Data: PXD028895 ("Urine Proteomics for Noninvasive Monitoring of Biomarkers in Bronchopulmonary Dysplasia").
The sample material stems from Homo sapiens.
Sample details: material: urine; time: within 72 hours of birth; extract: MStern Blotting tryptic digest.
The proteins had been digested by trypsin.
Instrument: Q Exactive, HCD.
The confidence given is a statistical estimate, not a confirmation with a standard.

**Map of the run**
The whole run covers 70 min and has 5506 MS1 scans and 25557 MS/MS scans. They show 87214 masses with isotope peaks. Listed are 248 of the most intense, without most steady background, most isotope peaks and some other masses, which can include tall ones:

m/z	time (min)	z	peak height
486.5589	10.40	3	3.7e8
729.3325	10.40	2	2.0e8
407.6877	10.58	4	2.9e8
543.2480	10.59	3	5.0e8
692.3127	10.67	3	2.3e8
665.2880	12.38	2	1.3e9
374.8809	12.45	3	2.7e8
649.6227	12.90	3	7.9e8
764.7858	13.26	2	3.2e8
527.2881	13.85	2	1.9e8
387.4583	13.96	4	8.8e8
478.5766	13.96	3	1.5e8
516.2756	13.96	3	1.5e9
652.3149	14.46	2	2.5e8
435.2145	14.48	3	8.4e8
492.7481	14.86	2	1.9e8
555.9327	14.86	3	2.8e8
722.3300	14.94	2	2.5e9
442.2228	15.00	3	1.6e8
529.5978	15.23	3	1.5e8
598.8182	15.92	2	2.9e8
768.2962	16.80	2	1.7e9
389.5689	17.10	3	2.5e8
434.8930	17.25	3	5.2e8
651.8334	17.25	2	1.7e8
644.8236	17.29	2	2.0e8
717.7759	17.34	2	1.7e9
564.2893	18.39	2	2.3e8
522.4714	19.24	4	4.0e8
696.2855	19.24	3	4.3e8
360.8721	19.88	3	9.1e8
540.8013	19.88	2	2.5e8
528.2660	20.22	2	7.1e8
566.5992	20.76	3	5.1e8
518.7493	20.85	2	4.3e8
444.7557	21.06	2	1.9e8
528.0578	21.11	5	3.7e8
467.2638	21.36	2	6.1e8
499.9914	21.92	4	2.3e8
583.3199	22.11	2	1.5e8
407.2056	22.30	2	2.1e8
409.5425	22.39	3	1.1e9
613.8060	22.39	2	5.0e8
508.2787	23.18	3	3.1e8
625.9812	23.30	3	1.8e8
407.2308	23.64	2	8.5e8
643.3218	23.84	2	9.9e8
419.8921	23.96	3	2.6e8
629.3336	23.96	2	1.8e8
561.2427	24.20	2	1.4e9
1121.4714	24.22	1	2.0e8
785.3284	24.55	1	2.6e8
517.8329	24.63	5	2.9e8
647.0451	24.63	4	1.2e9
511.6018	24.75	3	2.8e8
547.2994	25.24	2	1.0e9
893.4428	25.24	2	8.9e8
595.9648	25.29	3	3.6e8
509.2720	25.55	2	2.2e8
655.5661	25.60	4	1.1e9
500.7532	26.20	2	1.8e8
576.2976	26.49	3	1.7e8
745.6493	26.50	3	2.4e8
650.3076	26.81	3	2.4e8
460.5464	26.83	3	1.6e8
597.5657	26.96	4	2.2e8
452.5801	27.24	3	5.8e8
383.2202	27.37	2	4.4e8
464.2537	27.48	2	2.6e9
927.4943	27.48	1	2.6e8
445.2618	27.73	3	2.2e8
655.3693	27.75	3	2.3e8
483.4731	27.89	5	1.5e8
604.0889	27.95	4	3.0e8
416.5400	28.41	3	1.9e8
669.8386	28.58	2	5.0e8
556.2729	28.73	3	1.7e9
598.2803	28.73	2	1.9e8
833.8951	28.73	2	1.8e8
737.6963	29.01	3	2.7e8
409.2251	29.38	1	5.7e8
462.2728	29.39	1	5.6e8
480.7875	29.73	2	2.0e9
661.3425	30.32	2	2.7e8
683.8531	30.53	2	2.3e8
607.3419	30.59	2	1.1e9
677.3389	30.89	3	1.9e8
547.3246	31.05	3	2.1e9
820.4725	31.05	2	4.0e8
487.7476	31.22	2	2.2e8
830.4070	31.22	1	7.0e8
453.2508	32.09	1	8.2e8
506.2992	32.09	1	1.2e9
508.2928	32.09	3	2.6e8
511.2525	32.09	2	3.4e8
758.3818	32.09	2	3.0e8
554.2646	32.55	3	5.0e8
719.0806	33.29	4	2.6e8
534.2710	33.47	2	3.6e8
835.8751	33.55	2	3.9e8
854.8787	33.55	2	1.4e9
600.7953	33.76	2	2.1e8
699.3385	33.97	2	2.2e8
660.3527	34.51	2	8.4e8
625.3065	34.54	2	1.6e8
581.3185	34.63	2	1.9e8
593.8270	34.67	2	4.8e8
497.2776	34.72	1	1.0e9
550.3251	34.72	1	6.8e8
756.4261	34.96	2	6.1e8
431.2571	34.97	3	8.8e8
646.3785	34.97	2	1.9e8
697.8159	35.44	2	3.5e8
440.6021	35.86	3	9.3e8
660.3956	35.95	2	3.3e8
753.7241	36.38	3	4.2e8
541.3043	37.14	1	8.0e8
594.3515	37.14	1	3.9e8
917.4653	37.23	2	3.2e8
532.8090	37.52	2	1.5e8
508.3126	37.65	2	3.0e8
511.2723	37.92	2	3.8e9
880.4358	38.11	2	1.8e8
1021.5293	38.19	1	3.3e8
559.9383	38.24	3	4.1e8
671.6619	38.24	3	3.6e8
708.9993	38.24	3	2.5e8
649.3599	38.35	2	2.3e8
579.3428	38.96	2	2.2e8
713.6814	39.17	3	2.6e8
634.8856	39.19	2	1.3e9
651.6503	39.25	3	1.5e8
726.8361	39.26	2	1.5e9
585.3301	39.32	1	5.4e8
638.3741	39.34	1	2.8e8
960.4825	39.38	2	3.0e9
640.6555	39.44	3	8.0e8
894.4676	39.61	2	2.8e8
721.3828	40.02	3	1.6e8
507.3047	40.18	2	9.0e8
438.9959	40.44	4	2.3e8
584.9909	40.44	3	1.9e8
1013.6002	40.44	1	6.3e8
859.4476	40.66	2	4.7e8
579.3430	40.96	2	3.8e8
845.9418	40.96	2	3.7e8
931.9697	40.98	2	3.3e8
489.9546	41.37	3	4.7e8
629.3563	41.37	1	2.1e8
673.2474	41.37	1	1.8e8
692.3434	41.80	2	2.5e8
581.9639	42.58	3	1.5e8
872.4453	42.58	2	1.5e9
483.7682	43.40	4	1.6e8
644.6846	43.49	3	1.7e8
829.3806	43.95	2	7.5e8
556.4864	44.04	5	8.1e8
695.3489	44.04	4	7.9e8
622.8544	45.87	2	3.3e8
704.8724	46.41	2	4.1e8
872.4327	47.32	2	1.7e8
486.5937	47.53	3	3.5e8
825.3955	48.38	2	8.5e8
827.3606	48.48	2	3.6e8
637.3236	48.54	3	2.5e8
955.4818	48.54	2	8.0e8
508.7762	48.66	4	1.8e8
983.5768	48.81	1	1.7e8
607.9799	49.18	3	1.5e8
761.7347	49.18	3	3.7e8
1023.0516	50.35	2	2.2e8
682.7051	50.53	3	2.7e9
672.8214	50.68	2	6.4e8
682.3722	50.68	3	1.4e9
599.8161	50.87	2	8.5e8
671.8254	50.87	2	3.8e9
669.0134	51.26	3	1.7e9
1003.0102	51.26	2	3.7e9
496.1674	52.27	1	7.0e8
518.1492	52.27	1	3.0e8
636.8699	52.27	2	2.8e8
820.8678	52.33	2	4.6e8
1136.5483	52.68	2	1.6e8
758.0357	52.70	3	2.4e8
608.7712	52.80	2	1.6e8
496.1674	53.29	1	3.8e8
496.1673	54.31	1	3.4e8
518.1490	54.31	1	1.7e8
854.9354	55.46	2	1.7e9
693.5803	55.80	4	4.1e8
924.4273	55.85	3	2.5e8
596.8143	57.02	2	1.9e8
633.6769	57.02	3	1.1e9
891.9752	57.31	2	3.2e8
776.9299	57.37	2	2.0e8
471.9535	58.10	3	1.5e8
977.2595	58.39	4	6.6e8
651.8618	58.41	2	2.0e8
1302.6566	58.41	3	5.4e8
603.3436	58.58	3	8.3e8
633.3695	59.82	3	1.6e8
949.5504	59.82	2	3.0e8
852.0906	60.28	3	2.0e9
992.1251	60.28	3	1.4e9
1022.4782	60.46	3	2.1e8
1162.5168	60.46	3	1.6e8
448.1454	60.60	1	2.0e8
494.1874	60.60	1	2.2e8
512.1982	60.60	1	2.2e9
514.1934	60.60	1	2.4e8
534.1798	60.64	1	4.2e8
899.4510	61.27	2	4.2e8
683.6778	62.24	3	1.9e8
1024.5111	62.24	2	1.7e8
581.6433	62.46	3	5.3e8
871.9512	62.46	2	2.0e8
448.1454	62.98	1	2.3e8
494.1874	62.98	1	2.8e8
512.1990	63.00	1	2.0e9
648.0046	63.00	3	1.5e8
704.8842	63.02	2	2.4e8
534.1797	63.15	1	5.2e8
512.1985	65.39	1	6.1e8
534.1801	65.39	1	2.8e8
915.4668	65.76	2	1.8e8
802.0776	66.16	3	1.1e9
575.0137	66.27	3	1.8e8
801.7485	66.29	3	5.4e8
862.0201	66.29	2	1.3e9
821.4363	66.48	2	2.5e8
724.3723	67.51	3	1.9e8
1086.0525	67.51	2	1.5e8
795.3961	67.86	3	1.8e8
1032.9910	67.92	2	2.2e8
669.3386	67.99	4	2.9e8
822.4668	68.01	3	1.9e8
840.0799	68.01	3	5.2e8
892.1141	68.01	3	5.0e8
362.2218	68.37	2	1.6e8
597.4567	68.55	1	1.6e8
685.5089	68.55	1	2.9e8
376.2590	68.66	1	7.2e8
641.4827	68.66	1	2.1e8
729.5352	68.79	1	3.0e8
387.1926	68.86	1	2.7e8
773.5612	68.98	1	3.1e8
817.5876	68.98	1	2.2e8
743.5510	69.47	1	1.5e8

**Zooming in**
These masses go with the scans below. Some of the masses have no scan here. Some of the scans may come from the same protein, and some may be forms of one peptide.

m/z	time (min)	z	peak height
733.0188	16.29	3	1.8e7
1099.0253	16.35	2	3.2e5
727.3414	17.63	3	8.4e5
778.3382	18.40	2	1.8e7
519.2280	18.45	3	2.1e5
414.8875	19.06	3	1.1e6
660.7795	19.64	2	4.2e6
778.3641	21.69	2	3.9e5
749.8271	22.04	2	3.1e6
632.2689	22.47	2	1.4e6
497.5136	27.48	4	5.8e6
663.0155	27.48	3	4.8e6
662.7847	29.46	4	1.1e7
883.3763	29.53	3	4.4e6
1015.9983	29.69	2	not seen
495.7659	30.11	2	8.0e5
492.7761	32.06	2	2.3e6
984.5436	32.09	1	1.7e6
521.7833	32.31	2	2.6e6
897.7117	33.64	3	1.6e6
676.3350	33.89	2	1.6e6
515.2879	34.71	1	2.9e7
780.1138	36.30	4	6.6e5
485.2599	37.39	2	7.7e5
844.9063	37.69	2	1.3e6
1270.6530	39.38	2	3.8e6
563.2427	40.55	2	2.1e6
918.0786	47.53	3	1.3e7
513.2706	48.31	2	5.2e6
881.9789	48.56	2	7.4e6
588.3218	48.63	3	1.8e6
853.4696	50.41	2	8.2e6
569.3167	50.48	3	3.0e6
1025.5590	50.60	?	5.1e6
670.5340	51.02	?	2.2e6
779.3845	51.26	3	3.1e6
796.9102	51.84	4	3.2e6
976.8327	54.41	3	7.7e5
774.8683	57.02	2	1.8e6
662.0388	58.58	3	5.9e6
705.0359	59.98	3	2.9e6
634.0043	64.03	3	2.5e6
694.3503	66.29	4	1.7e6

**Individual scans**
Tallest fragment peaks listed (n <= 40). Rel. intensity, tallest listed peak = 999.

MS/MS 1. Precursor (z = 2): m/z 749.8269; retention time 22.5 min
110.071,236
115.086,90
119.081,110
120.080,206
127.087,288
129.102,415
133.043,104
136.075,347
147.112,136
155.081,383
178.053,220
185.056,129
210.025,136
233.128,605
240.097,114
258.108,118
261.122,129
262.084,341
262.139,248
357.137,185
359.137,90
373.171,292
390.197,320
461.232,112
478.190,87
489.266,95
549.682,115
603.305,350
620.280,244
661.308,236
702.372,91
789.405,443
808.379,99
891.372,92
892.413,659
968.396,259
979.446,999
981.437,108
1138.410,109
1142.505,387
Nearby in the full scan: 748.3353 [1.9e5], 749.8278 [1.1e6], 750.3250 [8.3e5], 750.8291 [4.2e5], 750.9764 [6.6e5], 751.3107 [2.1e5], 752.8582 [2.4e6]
Proposed peptide: DSGPYSCSVNVQDK
Chance of being right: 0.99
Peak identities:
147.112  y1 +K
262.139  y2 +D
390.197  y3 +Q
489.266  y4 +V
603.305  y5 +N
702.372  y6 +V
789.405  y7 +S
892.413  y8 +C
979.446  y9 +S
1142.505  y10 +Y
620.280  y11++ +P
357.137  b4
129.102  y1-H2O
373.171  y3-NH3
185.056  b2-H2O
127.087  int. GP-CO
155.081  int. GP
233.128  int. PY-CO
261.122  int. PY
136.075  imm(Y)

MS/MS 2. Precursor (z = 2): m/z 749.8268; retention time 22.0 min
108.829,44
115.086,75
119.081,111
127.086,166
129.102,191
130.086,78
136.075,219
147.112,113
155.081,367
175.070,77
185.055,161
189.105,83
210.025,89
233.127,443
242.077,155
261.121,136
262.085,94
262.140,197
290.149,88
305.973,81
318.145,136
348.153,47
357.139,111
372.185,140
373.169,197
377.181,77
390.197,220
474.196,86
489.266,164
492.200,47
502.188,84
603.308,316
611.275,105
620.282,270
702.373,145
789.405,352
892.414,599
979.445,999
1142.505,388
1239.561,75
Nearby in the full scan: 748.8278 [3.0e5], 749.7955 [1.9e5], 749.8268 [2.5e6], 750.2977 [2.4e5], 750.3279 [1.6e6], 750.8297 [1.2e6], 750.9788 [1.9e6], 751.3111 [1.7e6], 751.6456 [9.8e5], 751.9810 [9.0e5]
The same precursor as scan 1. Recurring here: scan 1's y4, y5, y6, y7, y8, y9, y10 and y11++.
Proposed peptide: DSGPYSCSVNVQDK
Chance of being right: 0.99
Peak identities:
147.112  y1 +K
262.140  y2 +D
390.197  y3 +Q
489.266  y4 +V
603.308  y5 +N
702.373  y6 +V
789.405  y7 +S
892.414  y8 +C
979.445  y9 +S
1142.505  y10 +Y
1239.561  y11 +P
620.282  y11++
357.139  b4
129.102  y1-H2O
130.086  y1-NH3
372.185  y3-H2O
373.169  y3-NH3
611.275  y11-H2O++
185.055  b2-H2O
242.077  b3-H2O
502.188  b5-H2O
175.070  a2
127.086  int. GP-CO
155.081  int. GP
233.127  int. PY-CO
261.121  int. PY
318.145  int. GPY
348.153  int. PYS
136.075  imm(Y)

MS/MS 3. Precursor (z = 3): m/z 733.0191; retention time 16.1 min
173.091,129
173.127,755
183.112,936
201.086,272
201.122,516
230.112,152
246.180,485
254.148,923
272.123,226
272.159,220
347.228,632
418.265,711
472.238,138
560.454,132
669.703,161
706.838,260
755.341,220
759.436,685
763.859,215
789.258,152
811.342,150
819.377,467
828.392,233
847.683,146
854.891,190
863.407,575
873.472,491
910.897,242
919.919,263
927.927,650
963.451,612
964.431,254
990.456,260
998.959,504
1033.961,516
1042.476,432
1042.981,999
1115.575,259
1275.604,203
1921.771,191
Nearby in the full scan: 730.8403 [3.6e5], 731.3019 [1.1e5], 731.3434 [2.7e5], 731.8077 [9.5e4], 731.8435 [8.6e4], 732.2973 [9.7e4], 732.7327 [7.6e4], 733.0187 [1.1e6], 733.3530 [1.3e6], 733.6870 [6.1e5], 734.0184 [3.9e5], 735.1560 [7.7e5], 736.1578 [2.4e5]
Proposed peptide: LSAAEAQNHC(+57.02)NQNGGNLATVK
Chance of being right: 0.99
Peak identities:
246.180  y2 +VK
347.228  y3 +T
418.265  y4 +A
759.436  y8
873.472  y9 +N
1115.575  y11 +NQ
1275.604  y12 +C(+57.02)
706.838  y13++ +H
763.859  y14++ +N
863.407  y16++ +AQ
927.927  y17++ +E
963.451  y18++ +A
998.959  y19++ +A
1042.476  y20++ +S
201.122  b2 +LS
272.159  b3 +A
472.238  b5 +AE
755.341  y14-NH3++
819.377  y15-NH3++
854.891  y16-NH3++
990.456  y19-NH3++
1033.961  y20-NH3++
183.112  b2-H2O
254.148  b3-H2O
173.127  a2
173.091  int. AT
201.086  int. AE
230.112  int. SAA
272.123  int. AAE
1042.981  y20++ isotope

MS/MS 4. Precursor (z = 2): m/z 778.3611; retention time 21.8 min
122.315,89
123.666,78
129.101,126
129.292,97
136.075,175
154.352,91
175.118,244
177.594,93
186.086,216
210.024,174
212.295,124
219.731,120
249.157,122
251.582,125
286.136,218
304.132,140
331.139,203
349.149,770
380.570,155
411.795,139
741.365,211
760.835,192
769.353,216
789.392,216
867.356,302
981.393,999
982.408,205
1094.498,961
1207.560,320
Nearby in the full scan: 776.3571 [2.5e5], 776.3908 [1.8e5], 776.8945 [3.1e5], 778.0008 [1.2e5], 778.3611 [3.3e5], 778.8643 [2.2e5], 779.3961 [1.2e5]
Proposed peptide: QGYILNSDQTTC(+57.02)R
Chance of being right: 0.99
Peak identities:
175.118  y1 +R
867.356  y7
981.393  y8 +N
1094.498  y9 +L
1207.560  y10 +I
186.086  b2 +QG
349.149  b3 +Y
331.139  b3-H2O
769.353  p-H2O++
136.075  imm(Y)

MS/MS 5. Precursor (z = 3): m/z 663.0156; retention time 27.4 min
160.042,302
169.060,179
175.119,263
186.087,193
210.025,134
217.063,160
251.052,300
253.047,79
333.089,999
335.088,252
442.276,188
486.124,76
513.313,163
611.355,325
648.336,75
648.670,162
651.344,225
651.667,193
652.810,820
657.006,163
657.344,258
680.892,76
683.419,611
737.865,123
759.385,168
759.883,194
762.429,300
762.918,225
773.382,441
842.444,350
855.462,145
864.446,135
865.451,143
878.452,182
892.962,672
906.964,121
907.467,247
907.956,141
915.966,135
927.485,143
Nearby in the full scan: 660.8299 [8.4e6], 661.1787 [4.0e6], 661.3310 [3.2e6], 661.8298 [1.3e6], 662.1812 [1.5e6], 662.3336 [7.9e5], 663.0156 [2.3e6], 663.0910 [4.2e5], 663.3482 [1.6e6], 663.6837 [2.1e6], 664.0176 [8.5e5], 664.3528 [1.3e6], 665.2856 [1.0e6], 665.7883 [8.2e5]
Proposed peptide: GQTC(+57.02)YRPLRGDGLAPLGR
Chance of being right: 0.90
Peak identities:
175.119  y1 +R
442.276  y4 +PLG
513.313  y5 +A
683.419  y7 +GL
855.462  y9 +GD
611.355  y12++ +PLR
186.087  b2 +GQ
652.810  b11++
737.865  b13++ +GL
773.382  b14++ +A
878.452  b16++ +PL
906.964  b17++ +G
680.892  y13-NH3++
762.429  y14-NH3++
842.444  y15-NH3++
892.962  y16-NH3++
169.060  b2-NH3
657.006  p-H2O+++
657.344  p-NH3+++
907.467  b17++ isotope

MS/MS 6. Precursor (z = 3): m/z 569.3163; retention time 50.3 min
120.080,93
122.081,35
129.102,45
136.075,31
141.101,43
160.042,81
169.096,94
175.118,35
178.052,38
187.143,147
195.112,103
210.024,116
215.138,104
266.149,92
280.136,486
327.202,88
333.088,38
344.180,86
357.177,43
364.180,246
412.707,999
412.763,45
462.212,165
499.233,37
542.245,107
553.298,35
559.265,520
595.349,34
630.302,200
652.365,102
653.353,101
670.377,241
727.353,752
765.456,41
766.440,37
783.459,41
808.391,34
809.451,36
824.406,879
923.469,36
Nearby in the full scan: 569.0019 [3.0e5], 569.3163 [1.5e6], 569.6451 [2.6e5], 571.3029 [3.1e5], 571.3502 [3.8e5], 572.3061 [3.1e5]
Proposed peptide: TLELNVLVPPAPPSCR
Chance of being right: 0.99
Peak identities:
175.118  y1 +R
462.212  y4 +PSC
559.265  y5 +P
280.136  y5++
630.302  y6 +A
727.353  y7 +P
364.180  y7++
824.406  y8 +P
412.707  y8++
923.469  y9 +V
215.138  b2 +TL
344.180  b3 +E
670.377  b6 +LNV
783.459  b7 +L
553.298  b5-H2O
652.365  b6-H2O
653.353  b6-NH3
765.456  b7-H2O
766.440  b7-NH3
187.143  a2
141.101  int. PA-CO
169.096  int. PA
195.112  int. PP
266.149  int. PPA
327.202  int. LNV
357.177  int. ELN

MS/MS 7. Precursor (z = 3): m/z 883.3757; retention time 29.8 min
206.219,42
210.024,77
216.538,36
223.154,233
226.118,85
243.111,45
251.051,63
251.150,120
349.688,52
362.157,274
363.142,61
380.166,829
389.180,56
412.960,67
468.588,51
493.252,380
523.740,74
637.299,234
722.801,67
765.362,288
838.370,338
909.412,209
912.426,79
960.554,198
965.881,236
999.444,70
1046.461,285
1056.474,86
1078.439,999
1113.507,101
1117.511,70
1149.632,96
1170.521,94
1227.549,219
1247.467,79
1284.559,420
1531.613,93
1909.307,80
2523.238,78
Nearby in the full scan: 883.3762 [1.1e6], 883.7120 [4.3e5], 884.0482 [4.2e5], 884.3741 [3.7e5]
Proposed peptide: NQHIPQYC(+57.02)GSC(+57.02)WAHASTSAMADR
Chance of being right: 0.90
Peak identities:
838.370  y8
909.412  y9 +A
1046.461  y10 +H
523.740  y10++
1117.511  y11 +A
965.881  y17++
1078.439  y19++ +PQ
243.111  b2 +NQ
380.166  b3 +H
493.252  b4 +I
1531.613  b12
362.157  b3-H2O
363.142  b3-NH3
223.154  int. HI-CO
226.118  int. PQ
251.150  int. HI
389.180  int. PQY

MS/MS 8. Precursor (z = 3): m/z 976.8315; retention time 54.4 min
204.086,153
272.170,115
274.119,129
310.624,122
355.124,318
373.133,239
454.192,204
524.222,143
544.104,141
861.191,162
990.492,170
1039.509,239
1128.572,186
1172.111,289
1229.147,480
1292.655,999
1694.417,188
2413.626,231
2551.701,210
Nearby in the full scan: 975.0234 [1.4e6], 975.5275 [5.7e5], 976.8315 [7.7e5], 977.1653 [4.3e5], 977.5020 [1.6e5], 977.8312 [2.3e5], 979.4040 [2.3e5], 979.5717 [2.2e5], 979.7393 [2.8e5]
Proposed peptide: EDQVLSYINGVTTSKPGVSLVYSMPSR via the M+1 peak
Chance of being right: 0.60
Peak identities:
1039.509  y9
1292.655  y12 +PGV
990.492  y19++
1128.572  y21++ +YI
1172.111  y22++ +S
373.133  b3 +EDQ
355.124  b3-H2O
454.192  b4-H2O

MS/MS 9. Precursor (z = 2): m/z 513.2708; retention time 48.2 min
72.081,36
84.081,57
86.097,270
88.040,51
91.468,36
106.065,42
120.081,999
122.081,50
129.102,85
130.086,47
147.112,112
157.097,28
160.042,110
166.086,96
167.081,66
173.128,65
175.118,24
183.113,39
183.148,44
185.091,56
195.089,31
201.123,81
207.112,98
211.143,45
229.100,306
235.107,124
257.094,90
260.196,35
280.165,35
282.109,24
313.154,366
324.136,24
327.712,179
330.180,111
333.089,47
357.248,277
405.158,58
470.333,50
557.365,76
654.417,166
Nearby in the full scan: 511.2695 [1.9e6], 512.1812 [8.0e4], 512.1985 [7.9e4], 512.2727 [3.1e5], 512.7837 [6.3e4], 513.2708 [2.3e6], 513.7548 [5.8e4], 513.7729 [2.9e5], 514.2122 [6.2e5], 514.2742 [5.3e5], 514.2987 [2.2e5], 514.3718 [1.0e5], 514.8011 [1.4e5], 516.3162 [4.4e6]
Proposed peptide: C(+39.99)LDPSLPLK
Chance of being right: 0.75
Peak identities:
147.112  y1 +K
260.196  y2 +L
357.248  y3 +P
470.333  y4 +L
557.365  y5 +S
654.417  y6 +P
327.712  y6++
257.094  b2 +C(+39.99)L
129.102  y1-H2O
130.086  y1-NH3
229.100  a2
84.081  imm(K-NH3)
86.097  imm(L/I)
88.040  imm(D)

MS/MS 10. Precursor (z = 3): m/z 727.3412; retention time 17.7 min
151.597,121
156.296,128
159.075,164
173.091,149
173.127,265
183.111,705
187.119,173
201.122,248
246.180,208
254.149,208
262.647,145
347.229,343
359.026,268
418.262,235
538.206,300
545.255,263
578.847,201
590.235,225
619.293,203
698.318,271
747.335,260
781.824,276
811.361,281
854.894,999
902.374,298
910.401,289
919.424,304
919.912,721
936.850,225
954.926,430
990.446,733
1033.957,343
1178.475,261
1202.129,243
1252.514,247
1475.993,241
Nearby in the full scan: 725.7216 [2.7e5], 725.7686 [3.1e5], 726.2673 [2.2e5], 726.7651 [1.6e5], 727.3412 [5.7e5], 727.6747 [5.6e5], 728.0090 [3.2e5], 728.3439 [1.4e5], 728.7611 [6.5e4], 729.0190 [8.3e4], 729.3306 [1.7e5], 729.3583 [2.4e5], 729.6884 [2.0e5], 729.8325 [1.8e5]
Proposed peptide: LSAAEAQNHC(+57.02)N(-17.03)QNGGNLATVK
Chance of being right: 0.25
Could also be: LSAAEAQNHC(+57.02)NQN(-17.03)GGNLATVK 0.15; LSAAEAQNHC(+57.02)NQNGGN(-17.03)LATVK 0.15; LSAAEAQNHC(+57.02)NQ(-17.03)NGGNLATVK 0.10
Positional isomers that this scan does not fully resolve.
Peak identities under the best match:
246.180  y2 +VK
347.229  y3 +T
418.262  y4 +A
698.318  y13++
854.894  y16++ +AQN
919.424  y17++ +E
954.926  y18++ +A
990.446  y19++ +A
1033.957  y20++ +S
201.122  b2 +LS
590.235  b11++
910.401  y17-H2O++
183.111  b2-H2O
254.149  b3-H2O
173.127  a2
159.075  int. SA
173.091  int. AT

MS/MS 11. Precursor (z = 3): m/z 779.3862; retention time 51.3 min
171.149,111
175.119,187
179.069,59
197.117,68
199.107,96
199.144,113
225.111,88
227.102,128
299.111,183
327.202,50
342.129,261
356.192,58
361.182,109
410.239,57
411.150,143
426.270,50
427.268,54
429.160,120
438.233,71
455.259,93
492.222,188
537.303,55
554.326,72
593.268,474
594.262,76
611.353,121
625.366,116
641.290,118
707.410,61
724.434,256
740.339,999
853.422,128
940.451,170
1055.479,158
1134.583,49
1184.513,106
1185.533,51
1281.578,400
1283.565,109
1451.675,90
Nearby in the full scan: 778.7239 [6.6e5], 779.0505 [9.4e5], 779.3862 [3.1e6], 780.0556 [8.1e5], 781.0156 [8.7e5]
Proposed peptide: unknown

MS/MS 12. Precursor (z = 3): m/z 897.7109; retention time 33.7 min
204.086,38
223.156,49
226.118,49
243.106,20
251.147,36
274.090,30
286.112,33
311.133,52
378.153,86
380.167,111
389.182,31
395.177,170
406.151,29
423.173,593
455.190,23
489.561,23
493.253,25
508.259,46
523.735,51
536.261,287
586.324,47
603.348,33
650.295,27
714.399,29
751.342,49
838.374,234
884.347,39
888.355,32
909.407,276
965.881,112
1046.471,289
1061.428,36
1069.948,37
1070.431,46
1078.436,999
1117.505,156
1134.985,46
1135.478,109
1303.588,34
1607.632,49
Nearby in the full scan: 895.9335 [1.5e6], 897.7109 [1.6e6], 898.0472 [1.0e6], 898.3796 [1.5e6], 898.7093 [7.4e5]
Relative to scan 7, the neutral mass is about 43.01 Da heavier. The peaks in common include scan 7's y8, y9, y10, y10++, y11, y17++ and y19++. Moved by the same mass: that scan's b2 to 286.112, b3 to 423.173, b4 to 536.261.
Proposed peptide: (+43.01)-NQHIPQYC(+57.02)GSC(+57.02)WAHASTSAMADR
Chance of being right: 0.85
Peak identities:
650.295  y6
751.342  y7 +T
838.374  y8 +S
909.407  y9 +A
1046.471  y10 +H
523.735  y10++
1117.505  y11 +A
1303.588  y12 +W
884.347  y16++
965.881  y17++ +Y
1078.436  y19++ +PQ
1134.985  y20++ +I
286.112  b2 +(+43.01)-NQ
423.173  b3 +H
536.261  b4 +I
406.151  b3-NH3
395.177  a3
508.259  a4
226.118  int. PQ
389.182  int. PQY
1135.478  y20++ isotope

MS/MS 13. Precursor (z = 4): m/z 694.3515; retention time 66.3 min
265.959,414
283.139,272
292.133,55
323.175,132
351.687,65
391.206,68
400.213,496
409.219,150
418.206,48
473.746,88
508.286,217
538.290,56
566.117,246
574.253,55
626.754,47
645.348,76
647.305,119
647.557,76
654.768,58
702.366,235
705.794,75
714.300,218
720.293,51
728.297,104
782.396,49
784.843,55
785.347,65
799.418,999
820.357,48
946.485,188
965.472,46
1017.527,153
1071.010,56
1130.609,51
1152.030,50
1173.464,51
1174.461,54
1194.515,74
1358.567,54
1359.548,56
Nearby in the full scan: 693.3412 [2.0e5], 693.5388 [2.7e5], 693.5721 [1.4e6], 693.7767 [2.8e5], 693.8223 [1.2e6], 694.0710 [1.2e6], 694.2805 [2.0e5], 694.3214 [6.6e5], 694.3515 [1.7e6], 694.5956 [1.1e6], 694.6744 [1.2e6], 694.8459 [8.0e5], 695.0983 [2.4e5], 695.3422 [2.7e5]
Proposed peptide: no peptide assigned

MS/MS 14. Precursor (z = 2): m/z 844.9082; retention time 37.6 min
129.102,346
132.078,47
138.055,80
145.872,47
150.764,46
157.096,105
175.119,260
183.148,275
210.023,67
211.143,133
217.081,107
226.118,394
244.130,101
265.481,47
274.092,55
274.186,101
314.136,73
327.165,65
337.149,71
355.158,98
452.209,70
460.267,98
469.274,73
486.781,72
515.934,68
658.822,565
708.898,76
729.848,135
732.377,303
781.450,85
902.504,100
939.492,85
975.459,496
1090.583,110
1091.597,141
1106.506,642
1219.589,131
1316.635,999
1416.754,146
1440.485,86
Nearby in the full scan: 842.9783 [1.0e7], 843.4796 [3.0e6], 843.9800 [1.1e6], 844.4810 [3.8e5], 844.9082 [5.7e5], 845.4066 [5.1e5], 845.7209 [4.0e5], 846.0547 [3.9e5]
Proposed peptide: GVSEPLMENGSGAWVR
Chance of being right: 0.99
Peak identities:
175.119  y1 +R
274.186  y2 +V
460.267  y3 +W
732.377  y7
975.459  y9 +EN
1106.506  y10 +M
1219.589  y11 +L
1316.635  y12 +P
658.822  y12++
157.096  b2 +GV
244.130  b3 +S
226.118  b3-H2O
355.158  b4-H2O
452.209  b5-H2O
129.102  a2
183.148  int. PL-CO
211.143  int. PL
217.081  int. SE
314.136  int. SEP

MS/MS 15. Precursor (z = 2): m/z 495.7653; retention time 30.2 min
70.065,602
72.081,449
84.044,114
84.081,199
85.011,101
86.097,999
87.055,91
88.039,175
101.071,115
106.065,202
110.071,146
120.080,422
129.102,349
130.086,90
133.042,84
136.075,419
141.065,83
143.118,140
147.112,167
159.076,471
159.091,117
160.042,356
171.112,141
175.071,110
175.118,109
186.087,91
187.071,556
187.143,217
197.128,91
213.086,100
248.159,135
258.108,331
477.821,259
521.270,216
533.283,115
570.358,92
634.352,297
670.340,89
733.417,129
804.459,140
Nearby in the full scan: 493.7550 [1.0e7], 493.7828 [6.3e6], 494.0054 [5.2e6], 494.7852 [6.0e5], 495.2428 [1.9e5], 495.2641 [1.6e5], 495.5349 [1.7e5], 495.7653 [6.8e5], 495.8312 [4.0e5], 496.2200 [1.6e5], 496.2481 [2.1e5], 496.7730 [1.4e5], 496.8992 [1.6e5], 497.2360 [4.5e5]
Proposed peptide: DAAVISWTK
Chance of being right: 0.99
Peak identities:
147.112  y1 +K
248.159  y2 +T
521.270  y4 +SW
634.352  y5 +I
733.417  y6 +V
804.459  y7 +A
187.071  b2 +DA
258.108  b3 +A
129.102  y1-H2O
130.086  y1-NH3
88.039  a1
159.076  a2
143.118  int. AV-CO
171.112  int. AV
72.081  imm(V)
84.081  imm(K-NH3)
86.097  imm(L/I)
159.091  imm(W)

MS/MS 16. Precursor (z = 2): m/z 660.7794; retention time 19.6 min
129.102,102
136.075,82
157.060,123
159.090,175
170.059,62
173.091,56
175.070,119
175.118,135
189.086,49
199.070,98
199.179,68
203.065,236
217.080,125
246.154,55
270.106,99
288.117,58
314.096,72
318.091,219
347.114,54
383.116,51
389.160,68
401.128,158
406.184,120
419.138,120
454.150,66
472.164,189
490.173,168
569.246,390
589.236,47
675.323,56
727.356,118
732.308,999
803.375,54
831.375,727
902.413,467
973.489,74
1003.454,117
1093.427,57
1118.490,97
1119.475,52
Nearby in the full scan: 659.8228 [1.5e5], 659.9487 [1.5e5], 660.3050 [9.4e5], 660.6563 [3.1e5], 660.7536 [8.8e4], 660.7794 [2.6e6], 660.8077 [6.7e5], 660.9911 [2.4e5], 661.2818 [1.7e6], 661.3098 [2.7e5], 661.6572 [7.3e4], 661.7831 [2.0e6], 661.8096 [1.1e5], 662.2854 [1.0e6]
Proposed peptide: SDDTAVYYC(+57.02)AR
Chance of being right: 0.99
Peak identities:
175.118  y1 +R
246.154  y2 +A
406.184  y3 +C(+57.02)
569.246  y4 +Y
732.308  y5 +Y
831.375  y6 +V
902.413  y7 +A
1003.454  y8 +T
1118.490  y9 +D
203.065  b2 +SD
318.091  b3 +D
419.138  b4 +T
490.173  b5 +A
589.236  b6 +V
389.160  y3-NH3
401.128  b4-H2O
472.164  b5-H2O
175.070  a2
173.091  int. TA
189.086  int. DT-CO
199.070  int. DT-H2O
217.080  int. DT
270.106  int. DTA-H2O
288.117  int. DTA
136.075  imm(Y)

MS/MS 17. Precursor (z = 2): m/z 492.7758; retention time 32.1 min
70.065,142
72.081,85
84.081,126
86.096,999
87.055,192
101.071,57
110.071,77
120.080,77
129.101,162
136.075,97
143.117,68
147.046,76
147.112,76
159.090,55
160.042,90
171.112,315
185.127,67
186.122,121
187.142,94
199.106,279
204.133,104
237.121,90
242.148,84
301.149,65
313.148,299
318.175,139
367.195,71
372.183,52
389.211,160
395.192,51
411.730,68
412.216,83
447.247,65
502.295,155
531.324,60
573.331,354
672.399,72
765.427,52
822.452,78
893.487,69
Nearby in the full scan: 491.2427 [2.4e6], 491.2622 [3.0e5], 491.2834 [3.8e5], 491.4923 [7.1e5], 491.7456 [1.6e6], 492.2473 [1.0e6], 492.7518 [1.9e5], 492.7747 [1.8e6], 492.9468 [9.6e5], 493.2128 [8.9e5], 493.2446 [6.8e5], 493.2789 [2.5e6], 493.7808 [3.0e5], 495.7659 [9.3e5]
Proposed peptide: (+27.99)-GINVALANGK
Chance of being right: 0.85
Peak identities:
147.112  y1 +K
204.133  y2 +G
318.175  y3 +N
389.211  y4 +A
502.295  y5 +L
573.331  y6 +A
672.399  y7 +V
199.106  b2 +(+27.99)-GI
313.148  b3 +N
412.216  b4 +V
129.101  y1-H2O
186.122  y2-H2O
301.149  y3-NH3
372.183  y4-NH3
395.192  b4-NH3
171.112  a2
185.127  int. AL
72.081  imm(V)
84.081  imm(K-NH3)
86.096  imm(L/I)
87.055  imm(N)

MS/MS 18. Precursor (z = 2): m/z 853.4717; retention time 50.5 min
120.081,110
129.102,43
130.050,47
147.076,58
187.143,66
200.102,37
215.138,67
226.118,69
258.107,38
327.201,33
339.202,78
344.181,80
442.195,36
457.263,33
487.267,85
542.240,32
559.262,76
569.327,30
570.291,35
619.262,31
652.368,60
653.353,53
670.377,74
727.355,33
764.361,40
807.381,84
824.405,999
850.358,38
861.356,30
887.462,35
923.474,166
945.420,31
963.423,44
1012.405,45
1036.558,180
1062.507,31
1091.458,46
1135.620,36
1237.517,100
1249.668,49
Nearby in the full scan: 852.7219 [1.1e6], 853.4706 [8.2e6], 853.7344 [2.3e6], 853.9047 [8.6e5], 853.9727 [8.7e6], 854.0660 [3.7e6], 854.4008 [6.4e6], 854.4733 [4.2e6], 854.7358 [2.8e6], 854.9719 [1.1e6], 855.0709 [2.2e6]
Same neutral mass as scan 6, in a different charge state and at about the same time. Shared peaks include that scan's b2, b3, b6, y5, y7, y8 and y9.
Proposed peptide: TLELNVLVPPAPPSCR
Chance of being right: 0.99
Peak identities:
559.262  y5
727.355  y7 +PA
824.405  y8 +P
923.474  y9 +V
1036.558  y10 +L
1135.620  y11 +V
1249.668  y12 +N
215.138  b2 +TL
344.181  b3 +E
457.263  b4 +L
670.377  b6 +NV
542.240  y5-NH3
807.381  y8-NH3
652.368  b6-H2O
653.353  b6-NH3
187.143  a2
327.201  int. LNV

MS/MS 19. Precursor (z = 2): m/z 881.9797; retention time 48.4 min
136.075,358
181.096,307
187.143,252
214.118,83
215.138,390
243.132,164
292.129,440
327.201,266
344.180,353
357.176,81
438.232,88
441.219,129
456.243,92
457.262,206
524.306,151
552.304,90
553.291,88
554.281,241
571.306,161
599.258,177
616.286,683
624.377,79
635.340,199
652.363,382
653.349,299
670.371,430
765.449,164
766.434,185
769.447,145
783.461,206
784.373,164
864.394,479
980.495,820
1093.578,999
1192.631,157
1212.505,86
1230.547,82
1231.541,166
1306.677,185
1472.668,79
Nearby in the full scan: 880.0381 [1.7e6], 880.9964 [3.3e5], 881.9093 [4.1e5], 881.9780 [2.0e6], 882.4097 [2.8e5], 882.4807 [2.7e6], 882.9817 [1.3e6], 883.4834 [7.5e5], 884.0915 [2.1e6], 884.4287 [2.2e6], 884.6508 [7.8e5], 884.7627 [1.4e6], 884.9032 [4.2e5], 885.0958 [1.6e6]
Compared with scan 18, this peptide measures about 57.02 Da heavier. The peaks in common include scan 18's b2, b3, b4 and b6. Shifted by that mass: that scan's y5 to 616.286, y7 to 784.373, y9 to 980.495, y10 to 1093.578, y11 to 1192.631.
Proposed peptide: TLELNVLVPPAPPSC(+57.02)R
Chance of being right: 0.99
Peak identities:
616.286  y5
784.373  y7 +PA
441.219  y8++ +P
980.495  y9 +V
1093.578  y10 +L
1192.631  y11 +V
1306.677  y12 +N
215.138  b2 +TL
344.180  b3 +E
457.262  b4 +L
571.306  b5 +N
670.371  b6 +V
783.461  b7 +L
599.258  y5-NH3
864.394  y8-NH3
553.291  b5-H2O
554.281  b5-NH3
652.363  b6-H2O
653.349  b6-NH3
765.449  b7-H2O
766.434  b7-NH3
187.143  a2
214.118  int. NV
243.132  int. LE
327.201  int. LNV
357.176  int. ELN
456.243  int. ELNV

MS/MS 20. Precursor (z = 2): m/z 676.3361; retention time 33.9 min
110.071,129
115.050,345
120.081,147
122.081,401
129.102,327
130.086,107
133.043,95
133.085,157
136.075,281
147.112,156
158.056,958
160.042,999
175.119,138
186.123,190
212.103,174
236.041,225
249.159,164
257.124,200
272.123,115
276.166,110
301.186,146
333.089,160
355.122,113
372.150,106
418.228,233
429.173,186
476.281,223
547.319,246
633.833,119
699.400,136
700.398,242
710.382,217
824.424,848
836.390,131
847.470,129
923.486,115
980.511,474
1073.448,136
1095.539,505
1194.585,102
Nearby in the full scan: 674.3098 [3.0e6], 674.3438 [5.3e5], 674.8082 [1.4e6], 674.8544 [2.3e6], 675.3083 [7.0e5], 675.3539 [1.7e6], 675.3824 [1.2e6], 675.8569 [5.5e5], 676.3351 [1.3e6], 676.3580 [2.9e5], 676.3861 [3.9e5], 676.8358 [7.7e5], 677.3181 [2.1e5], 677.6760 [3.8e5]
Proposed peptide: (+43.01)-NVDGVNYASITR
Chance of being right: 0.90
Peak identities:
175.119  y1 +R
276.166  y2 +T
476.281  y4 +SI
547.319  y5 +A
710.382  y6 +Y
824.424  y7 +N
923.486  y8 +V
980.511  y9 +G
1095.539  y10 +D
158.056  b1 +(+43.01)-N
257.124  b2 +V
372.150  b3 +D
429.173  b4 +G
355.122  b3-NH3
272.123  int. VDG
136.075  imm(Y)

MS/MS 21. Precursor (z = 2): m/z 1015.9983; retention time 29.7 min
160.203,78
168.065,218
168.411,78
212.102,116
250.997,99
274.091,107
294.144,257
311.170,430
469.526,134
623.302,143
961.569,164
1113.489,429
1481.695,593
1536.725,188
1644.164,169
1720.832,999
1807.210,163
Proposed peptide: NPVPAAPLSAPGPC(+57.02)AAQPC(+57.02)R
Chance of being right: 0.60
Peak identities:
1113.489  y10
1481.695  y14
1720.832  y17 +PAA
212.102  b2 +NP
311.170  b3 +V
294.144  b3-NH3

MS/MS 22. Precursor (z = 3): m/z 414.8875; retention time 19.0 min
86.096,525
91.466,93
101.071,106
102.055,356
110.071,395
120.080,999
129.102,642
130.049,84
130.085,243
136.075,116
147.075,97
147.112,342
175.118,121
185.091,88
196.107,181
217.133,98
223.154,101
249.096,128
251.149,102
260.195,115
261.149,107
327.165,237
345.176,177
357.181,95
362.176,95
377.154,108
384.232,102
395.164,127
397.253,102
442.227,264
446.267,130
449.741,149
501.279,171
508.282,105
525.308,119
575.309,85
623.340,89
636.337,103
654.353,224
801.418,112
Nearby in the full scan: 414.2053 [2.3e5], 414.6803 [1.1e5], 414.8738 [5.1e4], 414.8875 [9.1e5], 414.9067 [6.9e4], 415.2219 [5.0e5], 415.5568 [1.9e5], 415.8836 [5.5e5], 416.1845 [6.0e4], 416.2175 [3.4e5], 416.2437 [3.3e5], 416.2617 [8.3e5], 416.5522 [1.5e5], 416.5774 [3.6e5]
Proposed peptide: (+27.99)-TKSPFEQHIK
Chance of being right: 0.80
Could also be: T(+27.99)KSPFEQHIK 0.05
Positional isomers that this scan does not fully resolve.
Peak identities under the best match:
147.112  y1 +K
260.195  y2 +I
397.253  y3 +H
525.308  y4 +Q
654.353  y5 +E
801.418  y6 +F
449.741  y7++ +P
130.049  b1 +(+27.99)-T
345.176  b3 +KS
442.227  b4 +P
129.102  y1-H2O
130.085  y1-NH3
508.282  y4-NH3
636.337  y5-H2O
327.165  b3-H2O
102.055  a1
185.091  int. SP
223.154  int. HI-CO
251.149  int. HI
377.154  int. EQH-H2O
395.164  int. EQH
86.096  imm(L/I)
101.071  imm(Q)
110.071  imm(H)
120.080  imm(F)

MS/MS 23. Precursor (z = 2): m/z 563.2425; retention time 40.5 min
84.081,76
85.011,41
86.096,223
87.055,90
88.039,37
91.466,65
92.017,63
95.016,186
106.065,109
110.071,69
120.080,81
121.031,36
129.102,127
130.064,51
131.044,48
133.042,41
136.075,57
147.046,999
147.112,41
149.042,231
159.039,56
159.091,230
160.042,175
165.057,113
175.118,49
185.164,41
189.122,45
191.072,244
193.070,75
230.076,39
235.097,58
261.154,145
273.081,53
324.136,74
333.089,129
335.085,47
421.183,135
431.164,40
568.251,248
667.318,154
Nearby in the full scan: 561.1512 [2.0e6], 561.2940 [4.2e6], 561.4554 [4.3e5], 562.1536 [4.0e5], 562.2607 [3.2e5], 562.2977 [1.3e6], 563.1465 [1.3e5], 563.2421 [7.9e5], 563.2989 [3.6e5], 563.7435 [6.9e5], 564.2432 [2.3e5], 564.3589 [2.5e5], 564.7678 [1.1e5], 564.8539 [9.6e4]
Proposed peptide: (+43.01)-DNWVFC(+57.02)GGK
Chance of being right: 0.85
Peak identities:
147.112  y1 +K
261.154  y3 +GG
421.183  y4 +C(+57.02)
568.251  y5 +F
667.318  y6 +V
159.039  b1 +(+43.01)-D
273.081  b2 +N
129.102  y1-H2O
131.044  a1
431.164  a3
84.081  imm(K-NH3)
87.055  imm(N)
88.039  imm(D)
120.080  imm(F)
133.042  imm(C(cam))
159.091  imm(W)

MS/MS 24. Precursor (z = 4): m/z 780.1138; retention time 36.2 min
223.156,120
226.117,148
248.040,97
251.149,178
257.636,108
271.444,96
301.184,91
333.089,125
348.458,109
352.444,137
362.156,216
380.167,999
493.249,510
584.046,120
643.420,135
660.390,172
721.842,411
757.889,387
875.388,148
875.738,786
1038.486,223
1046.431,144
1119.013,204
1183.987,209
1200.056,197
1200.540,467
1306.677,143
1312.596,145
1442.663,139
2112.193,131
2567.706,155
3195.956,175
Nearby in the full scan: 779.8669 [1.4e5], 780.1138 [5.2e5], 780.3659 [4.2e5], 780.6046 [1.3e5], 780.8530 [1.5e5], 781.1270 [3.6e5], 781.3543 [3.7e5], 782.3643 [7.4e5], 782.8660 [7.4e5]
Proposed peptide: NQHIPQYC(+57.02)GSC(+57.02)WAHASTSAMADRINIK via the M+1 peak
Chance of being right: 0.90
Peak identities:
643.420  y5
1306.677  y12
757.889  y14++ +HA
1038.486  y19++
1312.596  y23++
875.388  y23+++
380.167  b3 +NQH
493.249  b4 +I
362.156  b3-H2O
223.156  int. HI-CO
226.117  int. PQ
251.149  int. HI

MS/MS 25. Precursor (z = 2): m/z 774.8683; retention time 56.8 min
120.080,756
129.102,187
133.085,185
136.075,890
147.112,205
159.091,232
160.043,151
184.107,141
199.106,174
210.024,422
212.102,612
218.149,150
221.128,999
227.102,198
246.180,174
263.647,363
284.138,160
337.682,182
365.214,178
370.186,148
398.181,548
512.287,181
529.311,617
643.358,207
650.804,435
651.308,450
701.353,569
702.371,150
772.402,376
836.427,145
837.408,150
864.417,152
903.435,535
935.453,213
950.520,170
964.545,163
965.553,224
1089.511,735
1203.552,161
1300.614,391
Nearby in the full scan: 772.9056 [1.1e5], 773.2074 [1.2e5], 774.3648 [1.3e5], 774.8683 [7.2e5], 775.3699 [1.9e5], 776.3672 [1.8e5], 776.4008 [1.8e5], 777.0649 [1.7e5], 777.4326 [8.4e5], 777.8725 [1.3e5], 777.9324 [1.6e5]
Proposed peptide: TFPNWMENPWVK
Chance of being right: 0.99
Peak identities:
147.112  y1 +K
246.180  y2 +V
529.311  y4 +PW
643.358  y5 +N
772.402  y6 +E
903.435  y7 +M
1089.511  y8 +W
1203.552  y9 +N
1300.614  y10 +P
650.804  y10++
129.102  y1-H2O
512.287  y4-NH3
221.128  a2
184.107  int. PN-CO
212.102  int. PN
284.138  int. PW
398.181  int. PNW
120.080  imm(F)
159.091  imm(W)
651.308  y10++ isotope

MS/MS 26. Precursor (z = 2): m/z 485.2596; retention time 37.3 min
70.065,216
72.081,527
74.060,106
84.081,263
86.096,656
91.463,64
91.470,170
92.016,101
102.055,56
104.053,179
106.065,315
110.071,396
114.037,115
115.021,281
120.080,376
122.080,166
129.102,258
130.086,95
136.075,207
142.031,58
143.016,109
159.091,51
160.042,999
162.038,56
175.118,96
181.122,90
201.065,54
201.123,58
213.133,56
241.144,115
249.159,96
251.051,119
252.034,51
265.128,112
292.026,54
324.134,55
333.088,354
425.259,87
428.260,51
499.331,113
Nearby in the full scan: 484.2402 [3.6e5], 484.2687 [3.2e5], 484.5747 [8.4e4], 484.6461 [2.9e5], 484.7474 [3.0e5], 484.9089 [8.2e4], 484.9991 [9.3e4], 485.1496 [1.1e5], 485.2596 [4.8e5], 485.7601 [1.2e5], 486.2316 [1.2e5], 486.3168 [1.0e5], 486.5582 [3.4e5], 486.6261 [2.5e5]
Proposed peptide: KSDDVHLR
Chance of being right: 0.85
Peak identities:
175.118  y1 +R
425.259  y3 +HL
72.081  imm(V)
84.081  imm(K-NH3)
86.096  imm(L/I)
110.071  imm(H)

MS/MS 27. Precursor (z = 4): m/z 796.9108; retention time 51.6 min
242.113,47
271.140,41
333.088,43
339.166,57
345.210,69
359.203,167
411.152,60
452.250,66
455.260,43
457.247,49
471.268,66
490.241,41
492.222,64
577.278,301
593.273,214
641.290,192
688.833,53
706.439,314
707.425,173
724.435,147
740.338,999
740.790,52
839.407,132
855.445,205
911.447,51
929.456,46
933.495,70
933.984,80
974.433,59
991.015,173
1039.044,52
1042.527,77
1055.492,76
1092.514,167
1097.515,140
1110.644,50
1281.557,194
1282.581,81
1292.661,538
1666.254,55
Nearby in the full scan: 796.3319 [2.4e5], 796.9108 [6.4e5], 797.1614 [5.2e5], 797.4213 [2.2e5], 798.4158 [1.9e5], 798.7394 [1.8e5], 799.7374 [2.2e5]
Proposed peptide: EKEDQVLSYINGVTTSKPGVSLVYSMPSR
Chance of being right: 0.90
Peak identities:
359.203  y3 +PSR
490.241  y4 +M
577.278  y5 +S
740.338  y6 +Y
839.407  y7 +V
1292.661  y12
855.445  y16++
933.495  y18++ +GV
929.456  b8
1092.514  b9 +Y
688.833  b12++ +ING
911.447  b8-H2O
271.140  int. NGV

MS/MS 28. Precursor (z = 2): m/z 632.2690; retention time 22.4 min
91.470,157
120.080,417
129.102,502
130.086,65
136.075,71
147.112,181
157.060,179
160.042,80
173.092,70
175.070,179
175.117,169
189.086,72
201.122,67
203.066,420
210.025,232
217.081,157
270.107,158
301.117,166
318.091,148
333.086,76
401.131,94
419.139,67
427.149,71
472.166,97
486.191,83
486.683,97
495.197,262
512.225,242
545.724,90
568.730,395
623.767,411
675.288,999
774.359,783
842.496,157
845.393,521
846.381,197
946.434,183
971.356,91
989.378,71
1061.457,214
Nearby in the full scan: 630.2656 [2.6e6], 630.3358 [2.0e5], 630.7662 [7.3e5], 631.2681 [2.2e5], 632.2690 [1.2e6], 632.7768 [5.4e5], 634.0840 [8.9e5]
Against scan 16, the neutral mass is about 57.02 Da lighter. Shared peaks include that scan's b2, b3, b4 and y1. Moved by the same mass: scan 16's y4 to 512.225, y5 to 675.288, y6 to 774.359, y7 to 845.393, y8 to 946.434.
Proposed peptide: SDDTAVYYCAR
Chance of being right: 0.99
Peak identities:
175.117  y1 +R
512.225  y4 +YCA
675.288  y5 +Y
774.359  y6 +V
845.393  y7 +A
946.434  y8 +T
1061.457  y9 +D
203.066  b2 +SD
318.091  b3 +D
419.139  b4 +T
495.197  y4-NH3
401.131  b4-H2O
472.166  b5-H2O
175.070  a2
173.092  int. TA
189.086  int. DT-CO
217.081  int. DT
136.075  imm(Y)

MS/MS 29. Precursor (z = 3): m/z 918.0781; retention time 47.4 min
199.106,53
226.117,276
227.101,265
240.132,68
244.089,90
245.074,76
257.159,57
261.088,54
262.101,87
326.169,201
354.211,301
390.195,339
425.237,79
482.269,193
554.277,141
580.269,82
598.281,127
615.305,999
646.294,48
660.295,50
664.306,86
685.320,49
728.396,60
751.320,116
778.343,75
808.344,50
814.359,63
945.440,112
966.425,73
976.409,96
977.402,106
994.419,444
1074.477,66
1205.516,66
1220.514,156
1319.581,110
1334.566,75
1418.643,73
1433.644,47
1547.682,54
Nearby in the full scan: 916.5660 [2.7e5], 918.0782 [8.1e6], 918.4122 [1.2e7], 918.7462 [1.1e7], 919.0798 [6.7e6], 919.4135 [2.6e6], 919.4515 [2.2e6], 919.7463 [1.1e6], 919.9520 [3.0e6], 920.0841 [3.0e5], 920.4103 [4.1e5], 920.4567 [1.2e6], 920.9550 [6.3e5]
Proposed peptide: DTNKYEGWPEVVEMEGC(+57.02)IPQKQD
Chance of being right: 0.99
Peak identities:
262.101  y2 +QD
390.195  y3 +K
615.305  y5 +PQ
728.396  y6 +I
945.440  y8 +GC(+57.02)
1074.477  y9 +E
1205.516  y10 +M
1334.566  y11 +E
1433.644  y12 +V
751.320  b6
808.344  b7 +G
994.419  b8 +W
1220.514  b10 +PE
1319.581  b11 +V
660.295  b11++
1418.643  b12 +V
1547.682  b13 +E
244.089  y2-H2O
245.074  y2-NH3
598.281  y5-NH3
976.409  b8-H2O
977.402  b8-NH3
966.425  a8
199.106  int. PE-CO
226.117  int. PQ
227.101  int. PE
257.159  int. QK
261.088  int. EM
326.169  int. PEV
354.211  int. PQK
425.237  int. PEVV
482.269  int. PQKQ
554.277  int. PEVVE
685.320  int. PEVVEM

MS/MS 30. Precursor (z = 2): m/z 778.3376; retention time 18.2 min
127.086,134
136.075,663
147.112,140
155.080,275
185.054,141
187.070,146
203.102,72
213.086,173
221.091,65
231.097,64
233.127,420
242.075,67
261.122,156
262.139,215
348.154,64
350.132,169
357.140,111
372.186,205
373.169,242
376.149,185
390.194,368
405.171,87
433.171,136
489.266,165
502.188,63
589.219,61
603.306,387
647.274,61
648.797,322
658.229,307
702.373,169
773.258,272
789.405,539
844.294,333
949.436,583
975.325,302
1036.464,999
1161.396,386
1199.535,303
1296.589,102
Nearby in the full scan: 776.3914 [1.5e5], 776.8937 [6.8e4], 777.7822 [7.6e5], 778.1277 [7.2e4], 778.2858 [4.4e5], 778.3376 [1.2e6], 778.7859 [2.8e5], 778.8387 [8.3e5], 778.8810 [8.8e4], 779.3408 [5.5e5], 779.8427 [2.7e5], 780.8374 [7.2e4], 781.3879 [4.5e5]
Relative to scan 1, this peptide measures about 57.02 Da heavier. The peaks in common include that scan's b4, y1, y2, y3, y4, y5, y6 and y7. Moved by the same mass, divided by the ion's charge: scan 1's y8 to 949.436, y9 to 1036.464, y10 to 1199.535, y11++ to 648.797.
Proposed peptide: DSGPYSC(+57.02)SVNVQDK
Chance of being right: 0.99
Peak identities:
147.112  y1 +K
262.139  y2 +D
390.194  y3 +Q
489.266  y4 +V
603.306  y5 +N
702.373  y6 +V
789.405  y7 +S
949.436  y8 +C(+57.02)
1036.464  y9 +S
1199.535  y10 +Y
1296.589  y11 +P
648.797  y11++
357.140  b4
372.186  y3-H2O
373.169  y3-NH3
185.054  b2-H2O
242.075  b3-H2O
502.188  b5-H2O
589.219  b6-H2O
127.086  int. GP-CO
155.080  int. GP
233.127  int. PY-CO
261.122  int. PY
348.154  int. PYS
136.075  imm(Y)

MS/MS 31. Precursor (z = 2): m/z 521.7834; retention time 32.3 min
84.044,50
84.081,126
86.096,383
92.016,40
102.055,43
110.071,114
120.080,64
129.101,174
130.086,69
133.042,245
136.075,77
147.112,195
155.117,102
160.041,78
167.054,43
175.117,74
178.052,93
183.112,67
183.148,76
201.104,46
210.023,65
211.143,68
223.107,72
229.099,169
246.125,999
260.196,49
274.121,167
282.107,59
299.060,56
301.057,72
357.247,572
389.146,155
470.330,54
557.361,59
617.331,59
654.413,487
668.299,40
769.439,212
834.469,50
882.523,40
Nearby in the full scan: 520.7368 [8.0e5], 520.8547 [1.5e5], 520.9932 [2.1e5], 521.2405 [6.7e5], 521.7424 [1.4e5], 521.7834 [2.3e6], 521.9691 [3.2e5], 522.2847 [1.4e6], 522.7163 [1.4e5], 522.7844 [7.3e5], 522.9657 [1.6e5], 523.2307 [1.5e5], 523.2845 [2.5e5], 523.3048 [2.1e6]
Proposed peptide: C(+57.02)LDPSLPLK
Chance of being right: 0.99
Peak identities:
147.112  y1 +K
260.196  y2 +L
357.247  y3 +P
470.330  y4 +L
557.361  y5 +S
654.413  y6 +P
769.439  y7 +D
882.523  y8 +L
274.121  b2 +C(+57.02)L
389.146  b3 +D
129.101  y1-H2O
130.086  y1-NH3
668.299  b6-H2O
133.042  a1
246.125  a2
183.148  int. LP-CO
211.143  int. LP
84.081  imm(K-NH3)
86.096  imm(L/I)

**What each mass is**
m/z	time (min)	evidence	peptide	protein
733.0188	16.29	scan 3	LSAAEAQNHC(+57.02)NQNGGNLATVK	CD93
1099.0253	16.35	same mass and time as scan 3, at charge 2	LSAAEAQNHC(+57.02)NQNGGNLATVK	CD93
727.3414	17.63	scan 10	LSAAEAQNHC(+57.02)N(-17.03)QNGGNLATVK (only a guess)	CD93, if the peptide is right
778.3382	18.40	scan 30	DSGPYSC(+57.02)SVNVQDK	ESAM
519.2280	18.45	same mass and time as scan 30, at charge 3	DSGPYSC(+57.02)SVNVQDK	ESAM
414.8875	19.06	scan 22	(+27.99)-TKSPFEQHIK (site uncertain)	FAM3C
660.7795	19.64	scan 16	SDDTAVYYC(+57.02)AR	IGHV1-2 (or a close relative)
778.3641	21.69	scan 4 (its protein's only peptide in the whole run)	QGYILNSDQTTC(+57.02)R	MATN2 (rests on one peptide)
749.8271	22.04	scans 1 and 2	DSGPYSCSVNVQDK	ESAM
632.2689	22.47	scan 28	SDDTAVYYCAR	IGHV1-2 (or a close relative)
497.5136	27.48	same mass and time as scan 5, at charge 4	GQTC(+57.02)YRPLRGDGLAPLGR	CTSZ
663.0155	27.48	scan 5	GQTC(+57.02)YRPLRGDGLAPLGR	CTSZ
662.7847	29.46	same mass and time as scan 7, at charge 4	NQHIPQYC(+57.02)GSC(+57.02)WAHASTSAMADR	CTSZ
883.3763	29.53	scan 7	NQHIPQYC(+57.02)GSC(+57.02)WAHASTSAMADR	CTSZ
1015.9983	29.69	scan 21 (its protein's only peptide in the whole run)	NPVPAAPLSAPGPC(+57.02)AAQPC(+57.02)R (uncertain)	DNER, if the peptide is right (rests on one peptide)
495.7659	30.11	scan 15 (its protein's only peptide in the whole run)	DAAVISWTK	FGFR2 (rests on one peptide)
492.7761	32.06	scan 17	(+27.99)-GINVALANGK	FAM3C
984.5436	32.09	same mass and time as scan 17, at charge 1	(+27.99)-GINVALANGK	FAM3C
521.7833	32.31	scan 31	C(+57.02)LDPSLPLK	CD93
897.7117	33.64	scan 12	(+43.01)-NQHIPQYC(+57.02)GSC(+57.02)WAHASTSAMADR	CTSZ
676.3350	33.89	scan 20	(+43.01)-NVDGVNYASITR	CTSZ
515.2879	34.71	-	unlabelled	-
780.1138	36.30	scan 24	NQHIPQYC(+57.02)GSC(+57.02)WAHASTSAMADRINIK via the M+1 peak	CTSZ
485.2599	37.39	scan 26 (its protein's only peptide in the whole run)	KSDDVHLR	KDM2B (rests on one peptide)
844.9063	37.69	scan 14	GVSEPLMENGSGAWVR	MAN2B1
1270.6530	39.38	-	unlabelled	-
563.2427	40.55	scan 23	(+43.01)-DNWVFC(+57.02)GGK	FAM3C
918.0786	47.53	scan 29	DTNKYEGWPEVVEMEGC(+57.02)IPQKQD	FAM3C
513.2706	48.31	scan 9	C(+39.99)LDPSLPLK (uncertain)	CD93, if the peptide is right
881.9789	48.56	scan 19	TLELNVLVPPAPPSC(+57.02)R	ESAM
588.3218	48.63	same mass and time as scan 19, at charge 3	TLELNVLVPPAPPSC(+57.02)R	ESAM
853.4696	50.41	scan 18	TLELNVLVPPAPPSCR	ESAM
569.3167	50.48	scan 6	TLELNVLVPPAPPSCR	ESAM
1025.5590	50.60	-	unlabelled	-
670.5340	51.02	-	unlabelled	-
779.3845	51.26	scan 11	unlabelled	-
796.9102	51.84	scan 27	EKEDQVLSYINGVTTSKPGVSLVYSMPSR	ESAM
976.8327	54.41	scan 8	EDQVLSYINGVTTSKPGVSLVYSMPSR via the M+1 peak (uncertain)	ESAM, if the peptide is right
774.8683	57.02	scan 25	TFPNWMENPWVK	EPHB2
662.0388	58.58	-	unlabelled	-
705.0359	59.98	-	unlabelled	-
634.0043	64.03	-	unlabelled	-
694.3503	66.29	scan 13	unlabelled	-

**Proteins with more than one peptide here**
- Scans 1, 2, 6, 18, 19, 27 and 30: 3 peptides of Endothelial cell-selective adhesion molecule (ESAM, Q96AP7). These scans cover residues 79-107, 120-133 and 144-159 of its 390 residues. Scan 8 may belong here too.
- Scans 3 and 31: 2 peptides of Complement component C1q receptor (CD93, Q9NPY3). These scans cover residues 44-64 and 104-112 of its 652 residues. Scans 9 and 10 may belong here too.
- Scans 5, 7, 12, 20 and 24: 4 peptides of Cathepsin Z (CTSZ, Q9UBR2). These scans cover residues 30-47 and 70-108 of its 303 residues.
- Scans 17, 22, 23 and 29: 4 peptides of Protein FAM3C (FAM3C, Q92520). These scans cover residues 103-112, 180-188, 192-201 and 205-227 of its 227 residues.